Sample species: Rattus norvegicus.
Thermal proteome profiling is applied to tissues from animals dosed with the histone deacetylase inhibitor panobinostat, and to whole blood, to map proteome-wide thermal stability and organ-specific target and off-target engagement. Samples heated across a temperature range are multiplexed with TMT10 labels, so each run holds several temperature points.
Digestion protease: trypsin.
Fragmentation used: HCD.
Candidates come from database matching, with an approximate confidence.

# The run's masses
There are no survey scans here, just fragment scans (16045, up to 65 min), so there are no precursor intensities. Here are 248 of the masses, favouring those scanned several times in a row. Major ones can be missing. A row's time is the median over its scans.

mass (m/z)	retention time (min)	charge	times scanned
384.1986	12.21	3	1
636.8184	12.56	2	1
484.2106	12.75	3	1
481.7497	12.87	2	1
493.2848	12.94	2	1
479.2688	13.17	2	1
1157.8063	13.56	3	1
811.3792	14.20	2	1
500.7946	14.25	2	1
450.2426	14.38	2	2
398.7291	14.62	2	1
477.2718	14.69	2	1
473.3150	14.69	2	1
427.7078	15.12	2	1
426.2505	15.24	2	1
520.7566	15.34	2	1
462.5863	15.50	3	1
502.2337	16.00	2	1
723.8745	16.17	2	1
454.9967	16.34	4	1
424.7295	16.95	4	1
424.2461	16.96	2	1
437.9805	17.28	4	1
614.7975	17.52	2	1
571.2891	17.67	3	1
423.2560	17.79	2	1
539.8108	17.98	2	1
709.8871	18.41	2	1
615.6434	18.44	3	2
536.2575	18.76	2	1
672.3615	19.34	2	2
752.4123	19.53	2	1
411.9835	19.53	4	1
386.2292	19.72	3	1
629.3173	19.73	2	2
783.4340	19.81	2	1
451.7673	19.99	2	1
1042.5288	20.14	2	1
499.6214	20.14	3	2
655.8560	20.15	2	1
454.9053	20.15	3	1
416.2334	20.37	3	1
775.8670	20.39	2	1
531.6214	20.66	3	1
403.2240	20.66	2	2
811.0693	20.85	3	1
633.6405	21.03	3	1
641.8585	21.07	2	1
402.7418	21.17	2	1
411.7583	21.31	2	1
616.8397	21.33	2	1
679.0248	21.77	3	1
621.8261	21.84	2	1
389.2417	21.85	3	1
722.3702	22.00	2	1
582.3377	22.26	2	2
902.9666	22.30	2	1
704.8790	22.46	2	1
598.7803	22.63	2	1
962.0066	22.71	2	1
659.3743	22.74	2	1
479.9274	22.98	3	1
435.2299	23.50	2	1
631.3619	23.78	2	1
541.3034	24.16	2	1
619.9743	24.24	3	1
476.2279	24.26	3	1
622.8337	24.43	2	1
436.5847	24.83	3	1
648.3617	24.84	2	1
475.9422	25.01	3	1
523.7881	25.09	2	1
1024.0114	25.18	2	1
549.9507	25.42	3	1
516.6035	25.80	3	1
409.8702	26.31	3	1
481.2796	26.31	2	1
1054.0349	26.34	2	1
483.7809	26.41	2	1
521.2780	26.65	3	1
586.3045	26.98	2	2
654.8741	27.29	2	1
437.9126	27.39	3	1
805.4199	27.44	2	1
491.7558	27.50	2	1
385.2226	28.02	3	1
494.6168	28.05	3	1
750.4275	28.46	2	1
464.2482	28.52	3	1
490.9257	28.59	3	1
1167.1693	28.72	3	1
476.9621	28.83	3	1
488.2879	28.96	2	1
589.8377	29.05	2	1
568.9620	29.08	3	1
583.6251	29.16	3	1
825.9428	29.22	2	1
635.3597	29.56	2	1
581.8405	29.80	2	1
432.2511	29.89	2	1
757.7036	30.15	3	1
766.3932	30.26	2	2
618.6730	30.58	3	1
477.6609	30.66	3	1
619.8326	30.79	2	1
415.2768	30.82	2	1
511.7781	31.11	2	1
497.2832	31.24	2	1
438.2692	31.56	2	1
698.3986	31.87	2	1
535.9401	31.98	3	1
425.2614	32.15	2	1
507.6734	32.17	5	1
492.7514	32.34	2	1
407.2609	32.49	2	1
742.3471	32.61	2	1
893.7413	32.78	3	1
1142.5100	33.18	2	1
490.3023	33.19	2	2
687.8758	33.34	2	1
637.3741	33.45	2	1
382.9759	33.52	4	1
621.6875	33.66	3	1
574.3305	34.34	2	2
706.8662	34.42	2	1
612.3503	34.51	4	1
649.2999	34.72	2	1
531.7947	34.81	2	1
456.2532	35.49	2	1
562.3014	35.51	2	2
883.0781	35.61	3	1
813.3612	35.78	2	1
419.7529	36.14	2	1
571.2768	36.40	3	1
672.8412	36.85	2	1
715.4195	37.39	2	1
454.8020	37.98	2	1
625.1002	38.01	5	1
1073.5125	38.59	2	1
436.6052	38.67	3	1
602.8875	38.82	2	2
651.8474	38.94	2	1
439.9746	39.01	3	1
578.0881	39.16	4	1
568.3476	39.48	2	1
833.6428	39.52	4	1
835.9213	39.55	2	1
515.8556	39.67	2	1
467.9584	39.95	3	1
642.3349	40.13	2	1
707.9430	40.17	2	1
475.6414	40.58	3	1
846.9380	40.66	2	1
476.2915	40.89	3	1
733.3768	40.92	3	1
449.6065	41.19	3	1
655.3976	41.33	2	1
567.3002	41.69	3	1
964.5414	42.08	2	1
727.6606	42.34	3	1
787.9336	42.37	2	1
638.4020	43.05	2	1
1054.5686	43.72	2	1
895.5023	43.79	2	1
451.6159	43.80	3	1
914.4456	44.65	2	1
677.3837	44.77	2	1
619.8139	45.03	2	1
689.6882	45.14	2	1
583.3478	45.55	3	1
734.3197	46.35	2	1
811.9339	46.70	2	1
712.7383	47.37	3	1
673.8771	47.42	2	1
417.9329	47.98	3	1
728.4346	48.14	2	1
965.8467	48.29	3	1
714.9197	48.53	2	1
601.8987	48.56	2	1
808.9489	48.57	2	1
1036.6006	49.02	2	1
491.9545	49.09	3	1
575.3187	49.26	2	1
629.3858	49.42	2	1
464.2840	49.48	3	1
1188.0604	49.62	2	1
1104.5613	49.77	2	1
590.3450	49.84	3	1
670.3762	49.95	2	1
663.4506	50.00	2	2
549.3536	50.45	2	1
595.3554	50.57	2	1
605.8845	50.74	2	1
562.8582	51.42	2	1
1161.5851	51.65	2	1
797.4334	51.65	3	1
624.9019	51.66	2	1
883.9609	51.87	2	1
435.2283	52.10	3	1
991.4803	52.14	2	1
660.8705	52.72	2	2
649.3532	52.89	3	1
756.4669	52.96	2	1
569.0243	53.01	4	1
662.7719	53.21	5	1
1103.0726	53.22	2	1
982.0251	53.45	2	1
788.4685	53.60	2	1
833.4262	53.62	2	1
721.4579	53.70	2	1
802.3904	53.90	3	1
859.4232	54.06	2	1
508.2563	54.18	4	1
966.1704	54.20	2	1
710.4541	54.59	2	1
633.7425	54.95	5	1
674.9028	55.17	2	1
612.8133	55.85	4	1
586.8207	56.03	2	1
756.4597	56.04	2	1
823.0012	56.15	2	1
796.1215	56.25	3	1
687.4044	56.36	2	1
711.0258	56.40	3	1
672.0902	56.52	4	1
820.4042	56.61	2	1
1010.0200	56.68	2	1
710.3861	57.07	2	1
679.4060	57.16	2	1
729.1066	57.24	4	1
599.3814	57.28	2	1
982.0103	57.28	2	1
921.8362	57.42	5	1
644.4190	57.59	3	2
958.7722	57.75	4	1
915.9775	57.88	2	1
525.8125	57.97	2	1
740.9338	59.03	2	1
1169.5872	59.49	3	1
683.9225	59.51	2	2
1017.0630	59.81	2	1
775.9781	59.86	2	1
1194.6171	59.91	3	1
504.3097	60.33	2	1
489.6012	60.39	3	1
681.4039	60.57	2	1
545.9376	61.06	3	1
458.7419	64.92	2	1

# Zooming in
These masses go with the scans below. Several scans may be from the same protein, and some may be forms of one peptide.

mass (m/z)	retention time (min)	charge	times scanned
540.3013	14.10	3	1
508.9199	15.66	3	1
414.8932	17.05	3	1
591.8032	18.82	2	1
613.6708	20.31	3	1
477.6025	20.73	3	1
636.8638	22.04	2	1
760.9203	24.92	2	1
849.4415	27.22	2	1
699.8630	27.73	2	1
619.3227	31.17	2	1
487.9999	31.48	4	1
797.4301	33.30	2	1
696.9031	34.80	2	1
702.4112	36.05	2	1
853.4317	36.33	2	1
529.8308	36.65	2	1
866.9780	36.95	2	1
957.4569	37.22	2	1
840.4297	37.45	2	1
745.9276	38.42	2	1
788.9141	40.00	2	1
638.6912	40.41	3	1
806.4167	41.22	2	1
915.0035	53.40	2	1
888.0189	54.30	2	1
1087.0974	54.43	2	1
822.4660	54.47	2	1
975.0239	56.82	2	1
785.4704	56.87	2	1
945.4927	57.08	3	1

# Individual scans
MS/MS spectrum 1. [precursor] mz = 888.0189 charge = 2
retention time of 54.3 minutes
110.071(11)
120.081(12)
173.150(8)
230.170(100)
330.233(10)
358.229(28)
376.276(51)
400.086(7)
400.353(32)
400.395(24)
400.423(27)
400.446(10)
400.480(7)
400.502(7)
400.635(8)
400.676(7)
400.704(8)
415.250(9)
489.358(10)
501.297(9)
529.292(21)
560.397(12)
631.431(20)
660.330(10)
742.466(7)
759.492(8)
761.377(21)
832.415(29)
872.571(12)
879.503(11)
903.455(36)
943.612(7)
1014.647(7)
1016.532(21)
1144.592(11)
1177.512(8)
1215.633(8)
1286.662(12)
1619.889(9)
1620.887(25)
Interpretation: [TMT6plex]-QGNMTAALQAALK[TMT6plex] (confidence 99%)
Fragment annotation: 230.170 is intact tag, 330.233 is a1+, 358.229 is b1+, 376.276 is y1+, 415.250 is b2+, 489.358 is y2+, 501.297 is a3+, 529.292 is b3+, 560.397 is y3+, 631.431 is y4+, 660.330 is b4+, 742.466 is y5-NH3+, 759.492 is y5+, 761.377 is b5+, 832.415 is b6+, 872.571 is y6+, 879.503 is prec-NH3++, 903.455 is b7+, 943.612 is y7+, 1014.647 is y8+, 1016.532 is b8+, 1144.592 is b9+, 1215.633 is b10+, 1286.662 is b11+

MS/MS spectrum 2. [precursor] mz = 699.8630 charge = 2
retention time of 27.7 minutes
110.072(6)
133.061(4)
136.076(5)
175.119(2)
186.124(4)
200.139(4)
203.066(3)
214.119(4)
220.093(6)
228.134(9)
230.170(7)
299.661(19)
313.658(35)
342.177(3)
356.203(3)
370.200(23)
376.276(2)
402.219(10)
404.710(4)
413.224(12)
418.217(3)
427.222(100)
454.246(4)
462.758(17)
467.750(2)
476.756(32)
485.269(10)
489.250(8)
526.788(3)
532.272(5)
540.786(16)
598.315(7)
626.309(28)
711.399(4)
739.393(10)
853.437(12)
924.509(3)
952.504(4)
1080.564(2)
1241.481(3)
Interpretation: [TMT6plex]-GDSHLNVQVSN (confidence 99%)
Fragment annotation: 110.072 is imm. H, 133.061 is y1+, 186.124 is internal NV-CO, 200.139 is internal LN-CO, 203.066 is y2-NH3+, 214.119 is internal NV, 220.093 is y2+, 228.134 is internal LN, 230.170 is intact tag, 342.177 is internal NVQ, 370.200 is b5++, 402.219 is b2+, 418.217 is b6-H2O++, 427.222 is b6++, 467.750 is b7-H2O++, 476.756 is b7++, 489.250 is b3+, 532.272 is b8-NH3++, 540.786 is b8++, 598.315 is a4+, 626.309 is b4+, 711.399 is a5+, 739.393 is b5+, 853.437 is b6+, 924.509 is a7+, 952.504 is b7+, 1080.564 is b8+

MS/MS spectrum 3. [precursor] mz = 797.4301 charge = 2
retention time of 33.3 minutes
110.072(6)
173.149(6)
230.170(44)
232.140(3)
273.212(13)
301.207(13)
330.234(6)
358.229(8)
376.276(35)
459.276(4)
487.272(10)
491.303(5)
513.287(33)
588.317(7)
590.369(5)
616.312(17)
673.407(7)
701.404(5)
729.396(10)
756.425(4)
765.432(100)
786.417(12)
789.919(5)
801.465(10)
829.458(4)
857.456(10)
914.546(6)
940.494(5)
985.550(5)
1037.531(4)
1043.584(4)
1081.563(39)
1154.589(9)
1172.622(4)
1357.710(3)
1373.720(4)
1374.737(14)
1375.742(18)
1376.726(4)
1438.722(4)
Interpretation: [TMT6plex]-QEELGAM[Oxidation]VDK[TMT6plex] (confidence 99%)
Fragment annotation: 230.170 is intact tag, 330.234 is a1+, 358.229 is b1+, 376.276 is y1+, 459.276 is a2+, 487.272 is b2+, 491.303 is y2+, 588.317 is a3+, 590.369 is y3+, 616.312 is b3+, 673.407 is y4-CH4SO+, 701.404 is a4+, 729.396 is b4+, 765.432 is prec-CH4SO++, 786.417 is b5+, 801.465 is y6-CH4SO+, 829.458 is a6+, 857.456 is b6+, 914.546 is y7-CH4SO+, 940.494 is b7-CH4SO+, 1154.589 is b9-CH4SO+

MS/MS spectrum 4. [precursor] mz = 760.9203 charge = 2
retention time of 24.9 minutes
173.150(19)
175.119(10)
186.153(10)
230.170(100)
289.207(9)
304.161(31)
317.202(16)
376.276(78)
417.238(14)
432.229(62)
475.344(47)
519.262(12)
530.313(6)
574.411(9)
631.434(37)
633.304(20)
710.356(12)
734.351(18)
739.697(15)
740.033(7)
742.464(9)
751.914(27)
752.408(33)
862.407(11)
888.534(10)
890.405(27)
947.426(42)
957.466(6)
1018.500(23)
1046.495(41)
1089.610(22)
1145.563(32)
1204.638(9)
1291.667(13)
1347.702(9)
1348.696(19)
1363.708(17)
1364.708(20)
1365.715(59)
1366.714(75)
Interpretation: [TMT6plex]-SDSNEQGVVK[TMT6plex] (confidence 99%)
Fragment annotation: 230.170 is intact tag, 289.207 is a1+, 317.202 is b1+, 376.276 is y1+, 432.229 is b2+, 475.344 is y2+, 519.262 is b3+, 574.411 is y3+, 631.434 is y4+, 633.304 is b4+, 742.464 is y5-NH3+, 751.914 is prec-H2O++, 752.408 is prec-NH3++, 862.407 is a6+, 888.534 is y6+, 890.405 is b6+, 947.426 is b7+, 1018.500 is a8+, 1046.495 is b8+, 1089.610 is y8+, 1145.563 is b9+, 1204.638 is y9+

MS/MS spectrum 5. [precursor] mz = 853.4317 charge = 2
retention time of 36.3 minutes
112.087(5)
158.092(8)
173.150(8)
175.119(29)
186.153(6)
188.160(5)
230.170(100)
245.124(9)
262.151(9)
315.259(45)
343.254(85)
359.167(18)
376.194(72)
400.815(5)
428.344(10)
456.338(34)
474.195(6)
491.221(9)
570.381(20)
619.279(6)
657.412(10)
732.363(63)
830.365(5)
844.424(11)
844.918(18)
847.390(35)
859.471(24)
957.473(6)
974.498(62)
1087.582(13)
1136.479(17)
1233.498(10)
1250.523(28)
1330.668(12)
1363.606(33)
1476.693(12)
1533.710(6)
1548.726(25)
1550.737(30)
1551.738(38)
Interpretation: [TMT6plex]-LINSSDDLQDNSR (confidence 99%)
Fragment annotation: 112.087 is imm. R-NH3, 158.092 is y1-NH3+, 175.119 is y1+, 230.170 is intact tag, 245.124 is y2-NH3+, 262.151 is y2+, 315.259 is a1+, 343.254 is b1+, 359.167 is y3-NH3+, 376.194 is y3+, 428.344 is a2+, 456.338 is b2+, 474.195 is y4-NH3+, 491.221 is y4+, 570.381 is b3+, 619.279 is y5+, 657.412 is b4+, 732.363 is y6+, 830.365 is y7-NH3+, 844.424 is prec-H2O++, 844.918 is prec-NH3++, 847.390 is y7+, 859.471 is b6+, 957.473 is b7-NH3+, 974.498 is b7+, 1087.582 is b8+, 1136.479 is y10+, 1233.498 is y11-NH3+, 1250.523 is y11+, 1330.668 is b10+, 1363.606 is y12+

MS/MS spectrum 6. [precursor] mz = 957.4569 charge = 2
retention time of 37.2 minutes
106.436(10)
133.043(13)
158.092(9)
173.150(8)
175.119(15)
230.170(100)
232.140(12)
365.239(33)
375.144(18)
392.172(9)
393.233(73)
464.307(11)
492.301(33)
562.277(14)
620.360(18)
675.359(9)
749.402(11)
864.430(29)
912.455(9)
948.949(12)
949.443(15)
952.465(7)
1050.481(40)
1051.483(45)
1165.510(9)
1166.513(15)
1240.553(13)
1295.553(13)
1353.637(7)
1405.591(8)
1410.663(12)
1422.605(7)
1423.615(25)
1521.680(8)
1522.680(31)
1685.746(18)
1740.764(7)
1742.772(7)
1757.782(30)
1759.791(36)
Interpretation: [TMT6plex]-YVQEDSC[Carbamidomethyl]QLGIC[Carbamidomethyl]GR (confidence 99%)
Fragment annotation: 133.043 is imm. C(cam), 158.092 is y1-NH3+, 175.119 is y1+, 230.170 is intact tag, 232.140 is y2+, 365.239 is a1+, 375.144 is y3-NH3+, 392.172 is y3+, 393.233 is b1+, 464.307 is a2+, 492.301 is b2+, 562.277 is y5+, 620.360 is b3+, 675.359 is y6+, 749.402 is b4+, 864.430 is b5+, 948.949 is prec-NH3++, 949.443 is prec-NH3++ isotope, 1050.481 is y9+, 1051.483 is y9+ isotope, 1165.510 is y10+, 1405.591 is y12-NH3+, 1422.605 is y12+, 1521.680 is y13+

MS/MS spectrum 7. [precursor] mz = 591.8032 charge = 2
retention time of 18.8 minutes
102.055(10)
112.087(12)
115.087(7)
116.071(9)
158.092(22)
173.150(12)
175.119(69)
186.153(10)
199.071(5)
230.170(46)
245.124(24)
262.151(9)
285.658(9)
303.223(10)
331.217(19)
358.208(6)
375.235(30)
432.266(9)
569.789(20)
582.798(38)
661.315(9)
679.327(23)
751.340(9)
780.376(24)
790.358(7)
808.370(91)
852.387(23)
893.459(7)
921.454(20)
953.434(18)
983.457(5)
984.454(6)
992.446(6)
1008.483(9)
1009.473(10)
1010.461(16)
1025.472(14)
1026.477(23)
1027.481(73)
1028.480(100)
Interpretation: [TMT6plex]-TTC[Carbamidomethyl]SEISR (confidence 99%)
Fragment annotation: 102.055 is imm. E, 112.087 is imm. R-NH3, 158.092 is y1-NH3+, 175.119 is y1+, 230.170 is intact tag, 245.124 is y2-NH3+, 262.151 is y2+, 303.223 is a1+, 331.217 is b1+, 358.208 is y3-NH3+, 375.235 is y3+, 432.266 is b2+, 582.798 is prec-H2O++, 661.315 is b4-H2O+, 679.327 is b4+, 751.340 is y6+, 780.376 is a5+, 790.358 is b5-H2O+, 808.370 is b5+, 852.387 is y7+, 893.459 is a6+, 921.454 is b6+, 1008.483 is b7+

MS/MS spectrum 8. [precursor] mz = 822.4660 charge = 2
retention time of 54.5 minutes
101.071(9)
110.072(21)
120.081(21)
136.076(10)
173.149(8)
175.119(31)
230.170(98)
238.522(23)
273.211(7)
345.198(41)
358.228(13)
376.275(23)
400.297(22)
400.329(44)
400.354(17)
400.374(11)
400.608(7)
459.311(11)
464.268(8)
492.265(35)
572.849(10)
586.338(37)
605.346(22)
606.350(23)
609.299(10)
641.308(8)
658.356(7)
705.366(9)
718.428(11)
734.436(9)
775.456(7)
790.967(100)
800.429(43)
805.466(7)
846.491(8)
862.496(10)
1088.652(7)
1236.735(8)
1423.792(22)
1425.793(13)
Interpretation: [TMT6plex]-DFLLGAFQM[Oxidation]K[TMT6plex] (confidence 99%)
Fragment annotation: 101.071 is imm. Q, 120.081 is imm. F, 230.170 is intact tag, 345.198 is b1+, 376.275 is y1+, 459.311 is y2-CH4SO+, 464.268 is a2+, 492.265 is b2+, 605.346 is b3+, 718.428 is b4+, 734.436 is y4-CH4SO+, 775.456 is b5+, 846.491 is b6+, 862.496 is y6-CH4SO+

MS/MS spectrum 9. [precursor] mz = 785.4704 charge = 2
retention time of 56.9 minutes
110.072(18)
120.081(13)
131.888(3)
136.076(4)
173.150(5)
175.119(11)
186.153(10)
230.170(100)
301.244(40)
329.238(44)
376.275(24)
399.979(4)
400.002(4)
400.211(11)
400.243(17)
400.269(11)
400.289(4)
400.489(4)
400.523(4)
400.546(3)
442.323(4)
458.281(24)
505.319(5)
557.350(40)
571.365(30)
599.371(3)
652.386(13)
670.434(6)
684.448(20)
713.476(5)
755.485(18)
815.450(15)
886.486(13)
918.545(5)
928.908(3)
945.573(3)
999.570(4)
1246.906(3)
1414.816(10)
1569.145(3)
Interpretation: [TMT6plex]-VELIAYFEK[TMT6plex] (confidence 99%)
Fragment annotation: 120.081 is imm. F, 136.076 is imm. Y, 230.170 is intact tag, 301.244 is a1+, 329.238 is b1+, 376.275 is y1+, 458.281 is b2+, 505.319 is y2+, 571.365 is b3+, 652.386 is y3+, 684.448 is b4+, 755.485 is b5+, 815.450 is y4+, 886.486 is y5+, 918.545 is b6+, 999.570 is y6+

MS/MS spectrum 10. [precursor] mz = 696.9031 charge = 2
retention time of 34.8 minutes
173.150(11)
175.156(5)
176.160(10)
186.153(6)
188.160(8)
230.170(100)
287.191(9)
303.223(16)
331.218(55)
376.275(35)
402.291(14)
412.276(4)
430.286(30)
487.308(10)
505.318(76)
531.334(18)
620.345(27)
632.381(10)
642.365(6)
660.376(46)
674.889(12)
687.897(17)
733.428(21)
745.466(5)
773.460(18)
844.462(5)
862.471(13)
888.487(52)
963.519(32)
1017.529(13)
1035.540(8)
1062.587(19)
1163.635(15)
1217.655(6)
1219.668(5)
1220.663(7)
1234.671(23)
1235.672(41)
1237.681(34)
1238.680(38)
Interpretation: [TMT6plex]-TVTEIDEK[TMT6plex] (confidence 99%)
Fragment annotation: 230.170 is intact tag, 303.223 is a1+, 331.218 is b1+, 376.275 is y1+, 402.291 is a2+, 412.276 is b2-H2O+, 430.286 is b2+, 487.308 is y2-H2O+, 505.318 is y2+, 531.334 is b3+, 620.345 is y3+, 632.381 is a4+, 642.365 is b4-H2O+, 660.376 is b4+, 687.897 is prec-H2O++, 733.428 is y4+, 745.466 is a5+, 773.460 is b5+, 844.462 is y5-H2O+, 862.471 is y5+, 888.487 is b6+, 963.519 is y6+, 1017.529 is b7+, 1062.587 is y7+

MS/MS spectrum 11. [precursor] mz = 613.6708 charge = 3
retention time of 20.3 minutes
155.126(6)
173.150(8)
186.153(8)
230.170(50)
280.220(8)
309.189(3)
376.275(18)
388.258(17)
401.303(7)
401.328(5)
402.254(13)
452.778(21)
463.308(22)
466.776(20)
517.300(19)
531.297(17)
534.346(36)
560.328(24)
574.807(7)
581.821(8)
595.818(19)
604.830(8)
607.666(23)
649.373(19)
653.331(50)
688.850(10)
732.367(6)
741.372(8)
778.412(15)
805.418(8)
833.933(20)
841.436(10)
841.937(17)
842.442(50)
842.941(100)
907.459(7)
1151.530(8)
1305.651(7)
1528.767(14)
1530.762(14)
Interpretation: [TMT6plex]-K[TMT6plex]SEEEEDASK[TMT6plex] (confidence 99%)
Fragment annotation: 230.170 is intact tag, 376.275 is y1+, 402.254 is b3++, 463.308 is y2+, 466.776 is b4++, 531.297 is b5++, 534.346 is y3+, 595.818 is b6++, 607.666 is prec-H2O+++, 649.373 is y4+, 653.331 is b7++, 688.850 is b8++, 732.367 is b9++, 778.412 is y5+, 907.459 is y6+, 1305.651 is b7+

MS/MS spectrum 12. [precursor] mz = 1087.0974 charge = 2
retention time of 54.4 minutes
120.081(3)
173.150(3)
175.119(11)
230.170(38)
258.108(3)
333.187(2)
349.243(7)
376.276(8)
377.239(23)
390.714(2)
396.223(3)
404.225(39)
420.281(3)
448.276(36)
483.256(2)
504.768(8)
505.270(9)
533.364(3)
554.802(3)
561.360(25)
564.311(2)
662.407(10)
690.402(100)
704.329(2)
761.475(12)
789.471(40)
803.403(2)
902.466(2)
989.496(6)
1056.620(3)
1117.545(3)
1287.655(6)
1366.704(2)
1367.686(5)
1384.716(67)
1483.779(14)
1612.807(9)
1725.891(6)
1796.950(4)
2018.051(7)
Interpretation: [TMT6plex]-FALEVPGLQSVVANDASAR (confidence 99%)
Fragment annotation: 120.081 is imm. F, 175.119 is y1+, 230.170 is intact tag, 333.187 is y3+, 349.243 is a1+, 377.239 is b1+, 396.223 is internal PGLQ, 404.225 is y4+, 420.281 is a2+, 448.276 is b2+, 483.256 is internal PGLQS, 533.364 is a3+, 561.360 is b3+, 662.407 is a4+, 690.402 is b4+, 704.329 is y7+, 761.475 is a5+, 789.471 is b5+, 803.403 is y8+, 902.466 is y9+, 989.496 is y10+, 1056.620 is b8+, 1117.545 is y11+, 1287.655 is y13+, 1366.704 is y14-H2O+, 1367.686 is y14-NH3+, 1384.716 is y14+, 1483.779 is y15+, 1612.807 is y16+, 1725.891 is y17+, 1796.950 is y18+

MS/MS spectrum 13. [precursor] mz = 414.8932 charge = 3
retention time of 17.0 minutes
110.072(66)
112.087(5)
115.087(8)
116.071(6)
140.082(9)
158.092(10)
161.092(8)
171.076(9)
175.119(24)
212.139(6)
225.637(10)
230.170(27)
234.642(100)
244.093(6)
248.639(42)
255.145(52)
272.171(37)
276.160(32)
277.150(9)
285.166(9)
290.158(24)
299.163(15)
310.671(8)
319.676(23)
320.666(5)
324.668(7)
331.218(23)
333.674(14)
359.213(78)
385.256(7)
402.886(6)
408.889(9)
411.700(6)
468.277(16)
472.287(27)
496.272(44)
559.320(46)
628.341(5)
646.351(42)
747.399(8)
Interpretation: [TMT6plex]-EHTSSSLPR (confidence 99%)
Fragment annotation: 110.072 is imm. H, 112.087 is imm. R-NH3, 158.092 is y1-NH3+, 175.119 is y1+, 230.170 is intact tag, 248.639 is b2++, 255.145 is y2-NH3+, 272.171 is y2+, 290.158 is b3-H2O++, 299.163 is b3++, 331.218 is a1+, 333.674 is b4-H2O++, 359.213 is b1+, 385.256 is y3+, 408.889 is prec-H2O+++, 468.277 is a2+, 472.287 is y4+, 496.272 is b2+, 559.320 is y5+, 628.341 is y6-H2O+, 646.351 is y6+, 747.399 is y7+

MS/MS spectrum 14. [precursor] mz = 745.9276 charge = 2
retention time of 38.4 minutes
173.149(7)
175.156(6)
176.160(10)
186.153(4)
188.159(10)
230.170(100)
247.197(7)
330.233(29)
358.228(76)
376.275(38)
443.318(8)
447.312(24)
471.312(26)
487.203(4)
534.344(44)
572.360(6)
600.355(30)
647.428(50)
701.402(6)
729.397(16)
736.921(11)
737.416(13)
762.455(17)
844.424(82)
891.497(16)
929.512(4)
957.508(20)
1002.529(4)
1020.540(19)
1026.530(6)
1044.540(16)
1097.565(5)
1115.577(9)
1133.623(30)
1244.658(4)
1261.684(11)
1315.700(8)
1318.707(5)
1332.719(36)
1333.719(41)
Interpretation: [TMT6plex]-QLEEDISAK[TMT6plex] (confidence 99%)
Fragment annotation: 230.170 is intact tag, 330.233 is a1+, 358.228 is b1+, 376.275 is y1+, 443.318 is a2+, 447.312 is y2+, 471.312 is b2+, 487.203 is internal LEED, 534.344 is y3+, 572.360 is a3+, 600.355 is b3+, 647.428 is y4+, 701.402 is a4+, 729.397 is b4+, 736.921 is prec-H2O++, 737.416 is prec-NH3++, 762.455 is y5+, 844.424 is b5+, 891.497 is y6+, 929.512 is a6+, 957.508 is b6+, 1002.529 is y7-H2O+, 1020.540 is y7+, 1026.530 is b7-H2O+, 1044.540 is b7+, 1097.565 is b8-H2O+, 1115.577 is b8+, 1133.623 is y8+

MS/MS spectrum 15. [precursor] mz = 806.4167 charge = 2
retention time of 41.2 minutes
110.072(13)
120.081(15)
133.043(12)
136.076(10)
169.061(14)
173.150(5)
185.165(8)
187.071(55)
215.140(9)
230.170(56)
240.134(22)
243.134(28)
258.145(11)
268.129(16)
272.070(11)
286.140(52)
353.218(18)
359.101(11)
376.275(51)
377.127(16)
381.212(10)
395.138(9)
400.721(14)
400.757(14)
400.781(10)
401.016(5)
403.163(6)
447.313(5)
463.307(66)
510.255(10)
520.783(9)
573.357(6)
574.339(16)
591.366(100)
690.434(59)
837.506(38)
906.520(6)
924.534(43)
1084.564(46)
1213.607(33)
Interpretation: EGVIEC[Carbamidomethyl]SFVQSK[TMT6plex] (confidence 99%)
Fragment annotation: 120.081 is imm. F, 133.043 is imm. C(cam), 169.061 is b2-H2O+, 187.071 is b2+, 215.140 is internal IE-CO, 230.170 is intact tag, 243.134 is internal IE, 258.145 is a3+, 268.129 is b3-H2O+, 286.140 is b3+, 376.275 is y1+, 377.127 is internal C[Carbamidomethyl]SF-H2O, 381.212 is b4-H2O+, 395.138 is internal C[Carbamidomethyl]SF, 403.163 is internal IEC[Carbamidomethyl], 463.307 is y2+, 510.255 is b5-H2O+, 573.357 is y3-H2O+, 574.339 is y3-NH3+, 591.366 is y3+, 690.434 is y4+, 837.506 is y5+, 906.520 is y6-H2O+, 924.534 is y6+, 1084.564 is y7+, 1213.607 is y8+

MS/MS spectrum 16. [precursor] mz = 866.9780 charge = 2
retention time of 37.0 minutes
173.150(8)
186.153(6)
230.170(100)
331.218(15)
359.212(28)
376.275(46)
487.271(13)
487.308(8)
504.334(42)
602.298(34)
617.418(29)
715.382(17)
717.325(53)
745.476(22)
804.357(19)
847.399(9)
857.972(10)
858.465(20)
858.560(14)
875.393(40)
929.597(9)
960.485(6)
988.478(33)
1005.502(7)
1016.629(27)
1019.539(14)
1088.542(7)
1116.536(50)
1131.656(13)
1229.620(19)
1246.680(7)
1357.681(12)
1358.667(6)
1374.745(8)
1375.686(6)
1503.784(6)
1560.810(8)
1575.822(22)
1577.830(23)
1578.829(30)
Interpretation: [TMT6plex]-EQDDSALQIQK[TMT6plex] (confidence 99%)
Fragment annotation: 230.170 is intact tag, 331.218 is a1+, 359.212 is b1+, 376.275 is y1+, 487.271 is b2+, 487.308 is y2-NH3+, 504.334 is y2+, 602.298 is b3+, 617.418 is y3+, 717.325 is b4+, 745.476 is y4+, 804.357 is b5+, 847.399 is a6+, 857.972 is prec-H2O++, 858.465 is prec-NH3++, 858.560 is y5+, 875.393 is b6+, 929.597 is y6+, 960.485 is a7+, 988.478 is b7+, 1016.629 is y7+, 1088.542 is a8+, 1116.536 is b8+, 1131.656 is y8+, 1229.620 is b9+, 1246.680 is y9+, 1357.681 is b10+, 1374.745 is y10+

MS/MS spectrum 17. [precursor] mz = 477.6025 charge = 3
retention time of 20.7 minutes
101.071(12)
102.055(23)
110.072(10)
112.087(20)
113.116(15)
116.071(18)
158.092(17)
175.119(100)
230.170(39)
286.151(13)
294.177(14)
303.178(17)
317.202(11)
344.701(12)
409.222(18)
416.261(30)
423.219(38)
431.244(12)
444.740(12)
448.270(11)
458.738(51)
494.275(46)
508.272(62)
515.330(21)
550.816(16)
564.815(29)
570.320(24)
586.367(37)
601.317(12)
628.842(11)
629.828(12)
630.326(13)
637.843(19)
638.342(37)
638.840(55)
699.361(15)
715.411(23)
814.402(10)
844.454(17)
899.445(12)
Interpretation: [TMT6plex]-SNREEAVLQR (confidence 99%)
Fragment annotation: 101.071 is imm. Q, 102.055 is imm. E, 112.087 is imm. R-NH3, 158.092 is y1-NH3+, 175.119 is y1+, 230.170 is intact tag, 286.151 is y2-NH3+, 294.177 is b3++, 303.178 is y2+, 317.202 is b1+, 416.261 is y3+, 423.219 is b5++, 431.244 is b2+, 458.738 is b6++, 508.272 is b7++, 515.330 is y4+, 564.815 is b8++, 570.320 is b3-NH3+, 586.367 is y5+, 628.842 is b9++, 699.361 is b4-NH3+, 715.411 is y6+, 844.454 is y7+, 899.445 is b6-NH3+

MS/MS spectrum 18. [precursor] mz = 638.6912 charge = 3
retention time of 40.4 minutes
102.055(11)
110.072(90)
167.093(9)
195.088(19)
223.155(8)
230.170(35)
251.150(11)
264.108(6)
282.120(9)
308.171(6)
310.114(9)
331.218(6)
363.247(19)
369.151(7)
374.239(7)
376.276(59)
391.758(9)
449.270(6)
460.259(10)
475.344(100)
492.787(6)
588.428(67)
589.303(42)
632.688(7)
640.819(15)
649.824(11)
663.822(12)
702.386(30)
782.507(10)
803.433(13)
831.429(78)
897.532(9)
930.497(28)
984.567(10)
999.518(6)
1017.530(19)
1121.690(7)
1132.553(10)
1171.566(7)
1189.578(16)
Interpretation: [TMT6plex]-TEELEVSN[Deamidated]GHLVK[TMT6plex] (confidence 99%)
Fragment annotation: 102.055 is imm. E, 110.072 is imm. H, 167.093 is internal GH-CO, 195.088 is internal GH, 223.155 is internal HL-CO, 230.170 is intact tag, 251.150 is internal HL, 308.171 is internal GHL, 310.114 is internal N[Deamidated]GH, 331.218 is b1+, 363.247 is y4++, 376.276 is y1+, 391.758 is y5++, 449.270 is y6++, 460.259 is b2+, 475.344 is y2+, 492.787 is y7++, 588.428 is y3+, 589.303 is b3+, 632.688 is prec-H2O+++, 663.822 is b10++, 702.386 is b4+, 782.507 is y5+, 803.433 is a5+, 831.429 is b5+, 897.532 is y6+, 930.497 is b6+, 984.567 is y7+, 999.518 is b7-H2O+, 1017.530 is b7+, 1132.553 is b8+, 1171.566 is b9-H2O+, 1189.578 is b9+

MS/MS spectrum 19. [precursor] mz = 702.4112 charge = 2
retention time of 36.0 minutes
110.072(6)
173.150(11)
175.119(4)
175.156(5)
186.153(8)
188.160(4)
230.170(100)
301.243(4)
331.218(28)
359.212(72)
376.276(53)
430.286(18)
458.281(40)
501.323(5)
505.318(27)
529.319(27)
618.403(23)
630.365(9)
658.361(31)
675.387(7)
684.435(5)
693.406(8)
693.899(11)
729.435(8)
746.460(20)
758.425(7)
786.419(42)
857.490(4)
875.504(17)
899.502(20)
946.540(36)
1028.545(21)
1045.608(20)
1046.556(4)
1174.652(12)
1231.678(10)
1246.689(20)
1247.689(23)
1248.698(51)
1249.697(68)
Interpretation: [TMT6plex]-EVAEQLEK[TMT6plex] (confidence 99%)
Fragment annotation: 230.170 is intact tag, 331.218 is a1+, 359.212 is b1+, 376.276 is y1+, 430.286 is a2+, 458.281 is b2+, 501.323 is a3+, 505.318 is y2+, 529.319 is b3+, 618.403 is y3+, 630.365 is a4+, 658.361 is b4+, 693.406 is prec-H2O++, 693.899 is prec-NH3++, 729.435 is y4-NH3+, 746.460 is y4+, 758.425 is a5+, 786.419 is b5+, 857.490 is y5-H2O+, 875.504 is y5+, 899.502 is b6+, 946.540 is y6+, 1028.545 is b7+, 1045.608 is y7+

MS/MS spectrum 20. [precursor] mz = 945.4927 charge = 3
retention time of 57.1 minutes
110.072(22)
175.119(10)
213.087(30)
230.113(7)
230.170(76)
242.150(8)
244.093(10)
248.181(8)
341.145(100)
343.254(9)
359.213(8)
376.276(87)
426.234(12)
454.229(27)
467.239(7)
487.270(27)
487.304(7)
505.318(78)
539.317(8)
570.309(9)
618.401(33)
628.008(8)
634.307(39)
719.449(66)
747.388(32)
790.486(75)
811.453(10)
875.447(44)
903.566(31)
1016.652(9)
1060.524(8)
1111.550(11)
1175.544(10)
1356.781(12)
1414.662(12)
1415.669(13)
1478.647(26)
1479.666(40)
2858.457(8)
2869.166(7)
Interpretation: [TMT6plex]-EQM[Oxidation]IQGQDSSEPDQLLATLEK[TMT6plex] (confidence 99%)
Fragment annotation: 213.087 is internal PD, 230.170 is intact tag, 242.150 is internal IQ, 244.093 is internal QD, 341.145 is internal PDQ, 359.213 is b1+, 376.276 is y1+, 454.229 is internal PDQL, 487.270 is b2+, 487.304 is y2-H2O+, 505.318 is y2+, 570.309 is b3-CH4SO+, 618.401 is y3+, 634.307 is b3+, 719.449 is y4+, 747.388 is b4+, 790.486 is y5+, 811.453 is b5-CH4SO+, 875.447 is b5+, 903.566 is y6+, 1016.652 is y7+, 1060.524 is b7+, 1111.550 is b8-CH4SO+, 1175.544 is b8+, 1356.781 is y10+, 1414.662 is b11-CH4SO+, 1415.669 is b11-CH4SO+ isotope, 1478.647 is b11+

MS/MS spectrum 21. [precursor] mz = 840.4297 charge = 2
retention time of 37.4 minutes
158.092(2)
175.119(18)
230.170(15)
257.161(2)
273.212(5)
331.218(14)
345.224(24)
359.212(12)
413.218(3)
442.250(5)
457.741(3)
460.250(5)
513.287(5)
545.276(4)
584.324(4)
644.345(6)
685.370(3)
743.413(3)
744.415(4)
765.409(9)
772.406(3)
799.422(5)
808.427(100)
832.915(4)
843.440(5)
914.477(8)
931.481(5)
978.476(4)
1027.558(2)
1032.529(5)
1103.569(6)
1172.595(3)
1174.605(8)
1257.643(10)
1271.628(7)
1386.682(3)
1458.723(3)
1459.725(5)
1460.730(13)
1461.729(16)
Interpretation: [TMT6plex]-EM[Oxidation]AATSAAIEDAVR (confidence 99%)
Fragment annotation: 158.092 is y1-NH3+, 175.119 is y1+, 230.170 is intact tag, 257.161 is y2-NH3+, 331.218 is a1+, 345.224 is y3+, 359.212 is b1+, 442.250 is b2-CH4SO+, 460.250 is y4+, 513.287 is b3-CH4SO+, 584.324 is b4-CH4SO+, 685.370 is b5-CH4SO+, 772.406 is b6-CH4SO+, 808.427 is prec-CH4SO++, 843.440 is b7-CH4SO+, 914.477 is b8-CH4SO+, 931.481 is y9+, 978.476 is b8+, 1027.558 is b9-CH4SO+, 1032.529 is y10+, 1103.569 is y11+, 1174.605 is y12+, 1257.643 is y13-CH4SO+, 1271.628 is b11-CH4SO+

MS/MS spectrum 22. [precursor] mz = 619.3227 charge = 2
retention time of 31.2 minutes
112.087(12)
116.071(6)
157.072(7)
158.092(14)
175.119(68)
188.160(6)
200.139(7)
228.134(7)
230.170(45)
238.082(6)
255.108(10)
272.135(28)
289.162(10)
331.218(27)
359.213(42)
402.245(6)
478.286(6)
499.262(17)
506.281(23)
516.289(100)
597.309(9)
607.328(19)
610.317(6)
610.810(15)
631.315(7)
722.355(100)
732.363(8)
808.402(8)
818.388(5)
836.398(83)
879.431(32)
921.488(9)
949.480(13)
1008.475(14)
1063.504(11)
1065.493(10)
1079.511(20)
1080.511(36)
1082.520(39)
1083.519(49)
Interpretation: [TMT6plex]-EFTDNINR (confidence 99%)
Fragment annotation: 112.087 is imm. R-NH3, 158.092 is y1-NH3+, 175.119 is y1+, 200.139 is internal NI-CO, 228.134 is internal NI, 230.170 is intact tag, 272.135 is y2-NH3+, 289.162 is y2+, 331.218 is a1+, 359.213 is b1+, 402.245 is y3+, 478.286 is a2+, 499.262 is y4-NH3+, 506.281 is b2+, 516.289 is y4+, 607.328 is b3+, 610.317 is prec-H2O++, 610.810 is prec-NH3++, 631.315 is y5+, 722.355 is b4+, 732.363 is y6+, 808.402 is a5+, 818.388 is b5-H2O+, 836.398 is b5+, 879.431 is y7+, 921.488 is a6+, 949.480 is b6+

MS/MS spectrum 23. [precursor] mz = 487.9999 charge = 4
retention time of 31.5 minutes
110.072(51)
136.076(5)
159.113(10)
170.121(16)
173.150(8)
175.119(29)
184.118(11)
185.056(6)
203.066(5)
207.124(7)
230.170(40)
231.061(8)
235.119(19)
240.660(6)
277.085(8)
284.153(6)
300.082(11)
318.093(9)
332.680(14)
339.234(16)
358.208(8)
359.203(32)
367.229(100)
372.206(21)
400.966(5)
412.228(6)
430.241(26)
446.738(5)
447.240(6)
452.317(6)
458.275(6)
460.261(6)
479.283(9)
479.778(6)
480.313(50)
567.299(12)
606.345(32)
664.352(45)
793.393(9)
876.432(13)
Interpretation: [TMT6plex]-HLLDDSVM[Oxidation]EPHAPSR (confidence 99%)
Fragment annotation: 110.072 is imm. H, 175.119 is y1+, 184.118 is b1++, 185.056 is internal DS-H2O, 203.066 is internal DS, 207.124 is internal PH-CO, 230.170 is intact tag, 231.061 is internal DD, 235.119 is internal PH, 240.660 is b2++, 277.085 is internal M[Oxidation]E, 284.153 is y5++, 300.082 is internal DDS-H2O, 318.093 is internal DDS, 332.680 is y6++, 339.234 is a1+, 359.203 is y3+, 367.229 is b1+, 412.228 is b5++, 430.241 is y4+, 446.738 is b6-H2O++, 447.240 is b6-H2O++ isotope, 452.317 is a2+, 480.313 is b2+, 567.299 is y5+, 664.352 is y6+, 793.393 is y7+, 876.432 is y8-CH4SO+

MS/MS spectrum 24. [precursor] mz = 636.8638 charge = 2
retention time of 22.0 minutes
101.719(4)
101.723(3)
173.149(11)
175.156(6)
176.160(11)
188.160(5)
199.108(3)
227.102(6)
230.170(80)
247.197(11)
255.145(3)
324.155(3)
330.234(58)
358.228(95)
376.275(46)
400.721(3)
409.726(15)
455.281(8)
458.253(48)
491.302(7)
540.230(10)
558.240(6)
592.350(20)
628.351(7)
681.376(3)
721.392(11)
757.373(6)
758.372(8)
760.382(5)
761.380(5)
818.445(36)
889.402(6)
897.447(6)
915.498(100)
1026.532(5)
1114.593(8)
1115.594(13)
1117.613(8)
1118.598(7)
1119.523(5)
Interpretation: [TMT6plex]-QPPETDK[TMT6plex] (confidence 99%)
Fragment annotation: 199.108 is internal PE-CO, 227.102 is internal PE, 230.170 is intact tag, 324.155 is internal PPE, 330.234 is a1+, 358.228 is b1+, 376.275 is y1+, 400.721 is y5-H2O++, 409.726 is y5++, 455.281 is b2+, 458.253 is y6++, 491.302 is y2+, 540.230 is internal PPETD, 592.350 is y3+, 628.351 is prec-NH3++, 681.376 is b4+, 721.392 is y4+, 818.445 is y5+, 897.447 is b6+, 915.498 is y6+

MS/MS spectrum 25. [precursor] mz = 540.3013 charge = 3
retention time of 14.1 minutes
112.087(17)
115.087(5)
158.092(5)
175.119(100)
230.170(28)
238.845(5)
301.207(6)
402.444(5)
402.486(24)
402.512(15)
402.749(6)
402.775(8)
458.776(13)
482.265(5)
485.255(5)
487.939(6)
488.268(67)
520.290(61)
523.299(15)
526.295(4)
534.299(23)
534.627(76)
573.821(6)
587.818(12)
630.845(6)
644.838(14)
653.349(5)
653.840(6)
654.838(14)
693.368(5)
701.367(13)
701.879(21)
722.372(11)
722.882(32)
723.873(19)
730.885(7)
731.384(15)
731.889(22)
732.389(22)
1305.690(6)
Interpretation: [TMT6plex]-AEK[TMT6plex]EEENRR (confidence 95%)
Fragment annotation: 112.087 is imm. R-NH3, 158.092 is y1-NH3+, 175.119 is y1+, 230.170 is intact tag, 301.207 is b1+, 458.776 is b4++, 523.299 is b5++, 534.299 is prec-H2O+++, 534.627 is prec-NH3+++, 587.818 is b6++, 644.838 is b7++, 722.882 is b8++

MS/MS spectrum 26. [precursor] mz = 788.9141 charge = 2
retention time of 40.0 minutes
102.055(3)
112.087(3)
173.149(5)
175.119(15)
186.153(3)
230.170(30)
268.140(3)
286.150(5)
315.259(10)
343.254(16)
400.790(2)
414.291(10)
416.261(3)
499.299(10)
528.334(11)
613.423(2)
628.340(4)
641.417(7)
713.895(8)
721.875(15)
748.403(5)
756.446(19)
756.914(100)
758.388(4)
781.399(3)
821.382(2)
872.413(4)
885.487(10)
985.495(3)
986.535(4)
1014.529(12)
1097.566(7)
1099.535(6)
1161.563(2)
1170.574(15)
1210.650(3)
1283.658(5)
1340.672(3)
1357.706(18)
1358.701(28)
Interpretation: [TMT6plex]-LANIDEEM[Oxidation]LQR (confidence 99%)
Fragment annotation: 102.055 is imm. E, 112.087 is imm. R-NH3, 175.119 is y1+, 230.170 is intact tag, 286.150 is y2-NH3+, 315.259 is a1+, 343.254 is b1+, 414.291 is b2+, 416.261 is y3+, 499.299 is y4-CH4SO+, 528.334 is b3+, 613.423 is a4+, 628.340 is y5-CH4SO+, 641.417 is b4+, 756.446 is b5+, 756.914 is prec-CH4SO++, 821.382 is y6+, 872.413 is y7-CH4SO+, 885.487 is b6+, 985.495 is y8-CH4SO+, 986.535 is a7+, 1014.529 is b7+, 1097.566 is b8-CH4SO+, 1099.535 is y9-CH4SO+, 1161.563 is b8+, 1170.574 is y10-CH4SO+, 1210.650 is b9-CH4SO+

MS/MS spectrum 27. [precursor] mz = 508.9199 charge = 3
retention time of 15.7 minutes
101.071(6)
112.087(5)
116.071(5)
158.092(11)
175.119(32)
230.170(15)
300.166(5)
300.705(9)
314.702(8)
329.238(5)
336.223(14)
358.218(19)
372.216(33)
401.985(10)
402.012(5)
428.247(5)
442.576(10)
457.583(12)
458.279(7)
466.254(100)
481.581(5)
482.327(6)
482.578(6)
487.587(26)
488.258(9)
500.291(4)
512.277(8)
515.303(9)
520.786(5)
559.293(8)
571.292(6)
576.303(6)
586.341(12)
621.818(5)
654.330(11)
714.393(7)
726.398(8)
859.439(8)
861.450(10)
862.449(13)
Interpretation: [TMT6plex]-RIEDM[Oxidation]M[Oxidation]NQAR (confidence 90%)
Fragment annotation: 101.071 is imm. Q, 112.087 is imm. R-NH3, 158.092 is y1-NH3+, 175.119 is y1+, 230.170 is intact tag, 314.702 is b3++, 372.216 is b4++, 482.327 is b2-NH3+, 487.587 is prec-CH4SO+++, 488.258 is y4+, 571.292 is y5-CH4SO+, 726.398 is b4-NH3+

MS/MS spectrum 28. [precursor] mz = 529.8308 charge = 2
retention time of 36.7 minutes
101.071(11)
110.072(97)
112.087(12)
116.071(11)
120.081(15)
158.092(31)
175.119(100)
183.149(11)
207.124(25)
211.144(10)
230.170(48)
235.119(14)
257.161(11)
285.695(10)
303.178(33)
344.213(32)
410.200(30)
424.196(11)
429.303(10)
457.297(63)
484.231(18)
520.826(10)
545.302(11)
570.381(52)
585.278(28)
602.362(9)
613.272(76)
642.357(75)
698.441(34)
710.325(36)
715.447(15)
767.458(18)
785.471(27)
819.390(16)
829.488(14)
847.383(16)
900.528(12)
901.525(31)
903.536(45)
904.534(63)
Interpretation: [TMT6plex]-NLIQSVR (confidence 99%)
Fragment annotation: 101.071 is imm. Q, 112.087 is imm. R-NH3, 158.092 is y1-NH3+, 175.119 is y1+, 230.170 is intact tag, 257.161 is y2-NH3+, 344.213 is b1+, 429.303 is a2+, 457.297 is b2+, 520.826 is prec-H2O++, 570.381 is b3+, 602.362 is y5+, 698.441 is b4+, 715.447 is y6+, 767.458 is b5-H2O+, 785.471 is b5+

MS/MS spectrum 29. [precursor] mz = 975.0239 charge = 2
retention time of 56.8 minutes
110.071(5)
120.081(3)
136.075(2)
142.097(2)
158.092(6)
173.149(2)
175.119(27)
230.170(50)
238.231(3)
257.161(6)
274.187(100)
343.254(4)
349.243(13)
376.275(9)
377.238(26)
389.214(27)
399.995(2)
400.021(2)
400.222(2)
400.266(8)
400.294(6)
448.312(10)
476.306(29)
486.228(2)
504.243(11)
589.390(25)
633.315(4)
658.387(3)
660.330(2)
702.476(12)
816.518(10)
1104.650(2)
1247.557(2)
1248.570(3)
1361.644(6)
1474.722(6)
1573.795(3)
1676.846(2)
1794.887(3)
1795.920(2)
Interpretation: [TMT6plex]-FVLINWTGEGVN[Deamidated]DVR (confidence 99%)
Fragment annotation: 120.081 is imm. F, 158.092 is y1-NH3+, 175.119 is y1+, 230.170 is intact tag, 257.161 is y2-NH3+, 274.187 is y2+, 349.243 is a1+, 377.238 is b1+, 389.214 is y3+, 448.312 is a2+, 476.306 is b2+, 486.228 is y4-H2O+, 504.243 is y4+, 589.390 is b3+, 660.330 is y6+, 702.476 is b4+, 816.518 is b5+, 1247.557 is y11+, 1248.570 is y11+ isotope

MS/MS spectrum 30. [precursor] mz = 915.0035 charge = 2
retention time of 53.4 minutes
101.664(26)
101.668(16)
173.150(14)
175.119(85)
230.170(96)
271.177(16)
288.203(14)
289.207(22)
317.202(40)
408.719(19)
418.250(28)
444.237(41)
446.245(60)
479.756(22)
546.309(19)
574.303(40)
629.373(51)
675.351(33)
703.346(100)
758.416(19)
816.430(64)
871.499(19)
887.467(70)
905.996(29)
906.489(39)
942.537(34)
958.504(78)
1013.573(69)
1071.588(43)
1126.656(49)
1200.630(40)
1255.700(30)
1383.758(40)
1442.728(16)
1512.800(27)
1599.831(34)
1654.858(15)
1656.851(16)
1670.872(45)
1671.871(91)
Interpretation: [TMT6plex]-SEQEIAALEQNVIR (confidence 99%)
Fragment annotation: 175.119 is y1+, 230.170 is intact tag, 271.177 is y2-NH3+, 288.203 is y2+, 289.207 is a1+, 317.202 is b1+, 418.250 is a2+, 446.245 is b2+, 546.309 is a3+, 574.303 is b3+, 629.373 is y5+, 675.351 is a4+, 703.346 is b4+, 758.416 is y6+, 816.430 is b5+, 871.499 is y7+, 887.467 is b6+, 905.996 is prec-H2O++, 906.489 is prec-NH3++, 942.537 is y8+, 958.504 is b7+, 1013.573 is y9+, 1071.588 is b8+, 1126.656 is y10+, 1200.630 is b9+, 1255.700 is y11+, 1383.758 is y12+, 1442.728 is b11+, 1512.800 is y13+

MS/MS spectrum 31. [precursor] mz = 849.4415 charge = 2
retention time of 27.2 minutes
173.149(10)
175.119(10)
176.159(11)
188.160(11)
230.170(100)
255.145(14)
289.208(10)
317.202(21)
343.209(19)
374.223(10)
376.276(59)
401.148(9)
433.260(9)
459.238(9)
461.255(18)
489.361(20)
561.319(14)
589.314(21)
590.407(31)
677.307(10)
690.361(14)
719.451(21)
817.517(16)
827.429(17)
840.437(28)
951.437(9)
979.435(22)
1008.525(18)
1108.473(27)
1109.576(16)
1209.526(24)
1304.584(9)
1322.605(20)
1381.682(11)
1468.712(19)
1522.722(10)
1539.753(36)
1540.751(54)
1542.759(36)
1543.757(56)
Interpretation: [TMT6plex]-SGSQTC[Carbamidomethyl]EETLK[TMT6plex] (confidence 99%)
Fragment annotation: 230.170 is intact tag, 289.208 is a1+, 317.202 is b1+, 374.223 is b2+, 376.276 is y1+, 433.260 is a3+, 461.255 is b3+, 489.361 is y2+, 561.319 is a4+, 589.314 is b4+, 590.407 is y3+, 690.361 is b5+, 719.451 is y4+, 840.437 is prec-H2O++, 951.437 is a7+, 979.435 is b7+, 1008.525 is y6+, 1108.473 is b8+, 1109.576 is y7+, 1209.526 is b9+, 1322.605 is b10+, 1381.682 is y10+

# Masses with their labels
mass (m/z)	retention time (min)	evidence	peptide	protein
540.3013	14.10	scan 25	[TMT6plex]-AEK[TMT6plex]EEENRR	Dbnl
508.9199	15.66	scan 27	[TMT6plex]-RIEDM[Oxidation]M[Oxidation]NQAR	Hip1r
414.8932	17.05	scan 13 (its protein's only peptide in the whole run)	[TMT6plex]-EHTSSSLPR	Tatdn2 (rests on one peptide)
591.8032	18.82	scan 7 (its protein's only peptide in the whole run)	[TMT6plex]-TTC[Carbamidomethyl]SEISR	Gimap9 (rests on one peptide)
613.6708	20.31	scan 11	[TMT6plex]-K[TMT6plex]SEEEEDASK[TMT6plex]	Rtca
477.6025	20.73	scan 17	[TMT6plex]-SNREEAVLQR	Fig4
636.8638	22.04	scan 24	[TMT6plex]-QPPETDK[TMT6plex]	Mtdh
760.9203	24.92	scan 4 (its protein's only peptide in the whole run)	[TMT6plex]-SDSNEQGVVK[TMT6plex]	Tmx4 (rests on one peptide)
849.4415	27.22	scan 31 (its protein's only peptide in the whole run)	[TMT6plex]-SGSQTC[Carbamidomethyl]EETLK[TMT6plex]	Mbl1 (rests on one peptide)
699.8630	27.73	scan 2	[TMT6plex]-GDSHLNVQVSN	Mtdh
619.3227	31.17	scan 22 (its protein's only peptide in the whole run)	[TMT6plex]-EFTDNINR	Hscb (rests on one peptide)
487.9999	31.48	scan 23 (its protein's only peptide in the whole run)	[TMT6plex]-HLLDDSVM[Oxidation]EPHAPSR	Ralgps2 (rests on one peptide)
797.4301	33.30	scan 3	[TMT6plex]-QEELGAM[Oxidation]VDK[TMT6plex]	Hip1r
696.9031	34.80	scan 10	[TMT6plex]-TVTEIDEK[TMT6plex]	Amine oxidase (Q7TP38)
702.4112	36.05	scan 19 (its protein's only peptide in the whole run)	[TMT6plex]-EVAEQLEK[TMT6plex]	Dolichol-phosphate mannosyltransferase subunit 1 (A6JXN6) (rests on one peptide)
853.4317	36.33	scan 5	[TMT6plex]-LINSSDDLQDNSR	Mtmr12
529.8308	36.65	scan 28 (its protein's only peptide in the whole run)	[TMT6plex]-NLIQSVR	Sap30 (rests on one peptide)
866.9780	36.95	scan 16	[TMT6plex]-EQDDSALQIQK[TMT6plex]	Mtmr12
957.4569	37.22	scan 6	[TMT6plex]-YVQEDSC[Carbamidomethyl]QLGIC[Carbamidomethyl]GR	Mtmr12
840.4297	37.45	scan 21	[TMT6plex]-EM[Oxidation]AATSAAIEDAVR	Hip1r
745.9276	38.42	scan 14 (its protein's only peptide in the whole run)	[TMT6plex]-QLEEDISAK[TMT6plex]	Tpm1 (rests on one peptide)
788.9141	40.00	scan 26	[TMT6plex]-LANIDEEM[Oxidation]LQR	Rars1
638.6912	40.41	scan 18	[TMT6plex]-TEELEVSN[Deamidated]GHLVK[TMT6plex]	Lrrfip1
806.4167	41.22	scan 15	EGVIEC[Carbamidomethyl]SFVQSK[TMT6plex]	Mdh2
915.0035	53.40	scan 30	[TMT6plex]-SEQEIAALEQNVIR	Lrrfip1
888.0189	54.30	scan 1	[TMT6plex]-QGNMTAALQAALK[TMT6plex]	Arpc5
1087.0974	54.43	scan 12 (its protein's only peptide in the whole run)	[TMT6plex]-FALEVPGLQSVVANDASAR	Trmt1 (rests on one peptide)
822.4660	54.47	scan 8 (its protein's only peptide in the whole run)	[TMT6plex]-DFLLGAFQM[Oxidation]K[TMT6plex]	Ephx2 (rests on one peptide)
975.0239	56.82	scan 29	[TMT6plex]-FVLINWTGEGVN[Deamidated]DVR	Dbnl
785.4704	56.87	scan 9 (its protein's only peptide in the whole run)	[TMT6plex]-VELIAYFEK[TMT6plex]	Mecp2 (rests on one peptide)
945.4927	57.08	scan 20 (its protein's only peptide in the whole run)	[TMT6plex]-EQM[Oxidation]IQGQDSSEPDQLLATLEK[TMT6plex]	Ppp6r1 (rests on one peptide)

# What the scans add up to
- Scans 2 and 24: 2 peptides of Protein LYRIC (Mtdh, Q9Z1W6). These scans cover residues 150-156 and 248-258 of its 581 residues.
- Scans 3, 21 and 27: 3 peptides of Huntingtin-interacting protein 1-related protein (Hip1r, Q99PW9). These scans cover residues 787-820 of its 1079 residues.
- Scans 5, 6 and 16: 3 peptides of Myotubularin-related protein 12 (Mtmr12, Q5FVM6). These scans cover residues 62-75, 285-295 and 599-611 of its 748 residues.
- Scans 18 and 30: 2 peptides of LRR binding FLII interacting protein 1 (Lrrfip1, A0A8I6A6Y5). These scans cover residues 597-610 and 650-662 of its 678 residues.
- Scans 25 and 29: 2 peptides of Drebrin-like protein (Dbnl, Q9JHL4). These scans cover residues 79-93 and 183-191 of its 436 residues.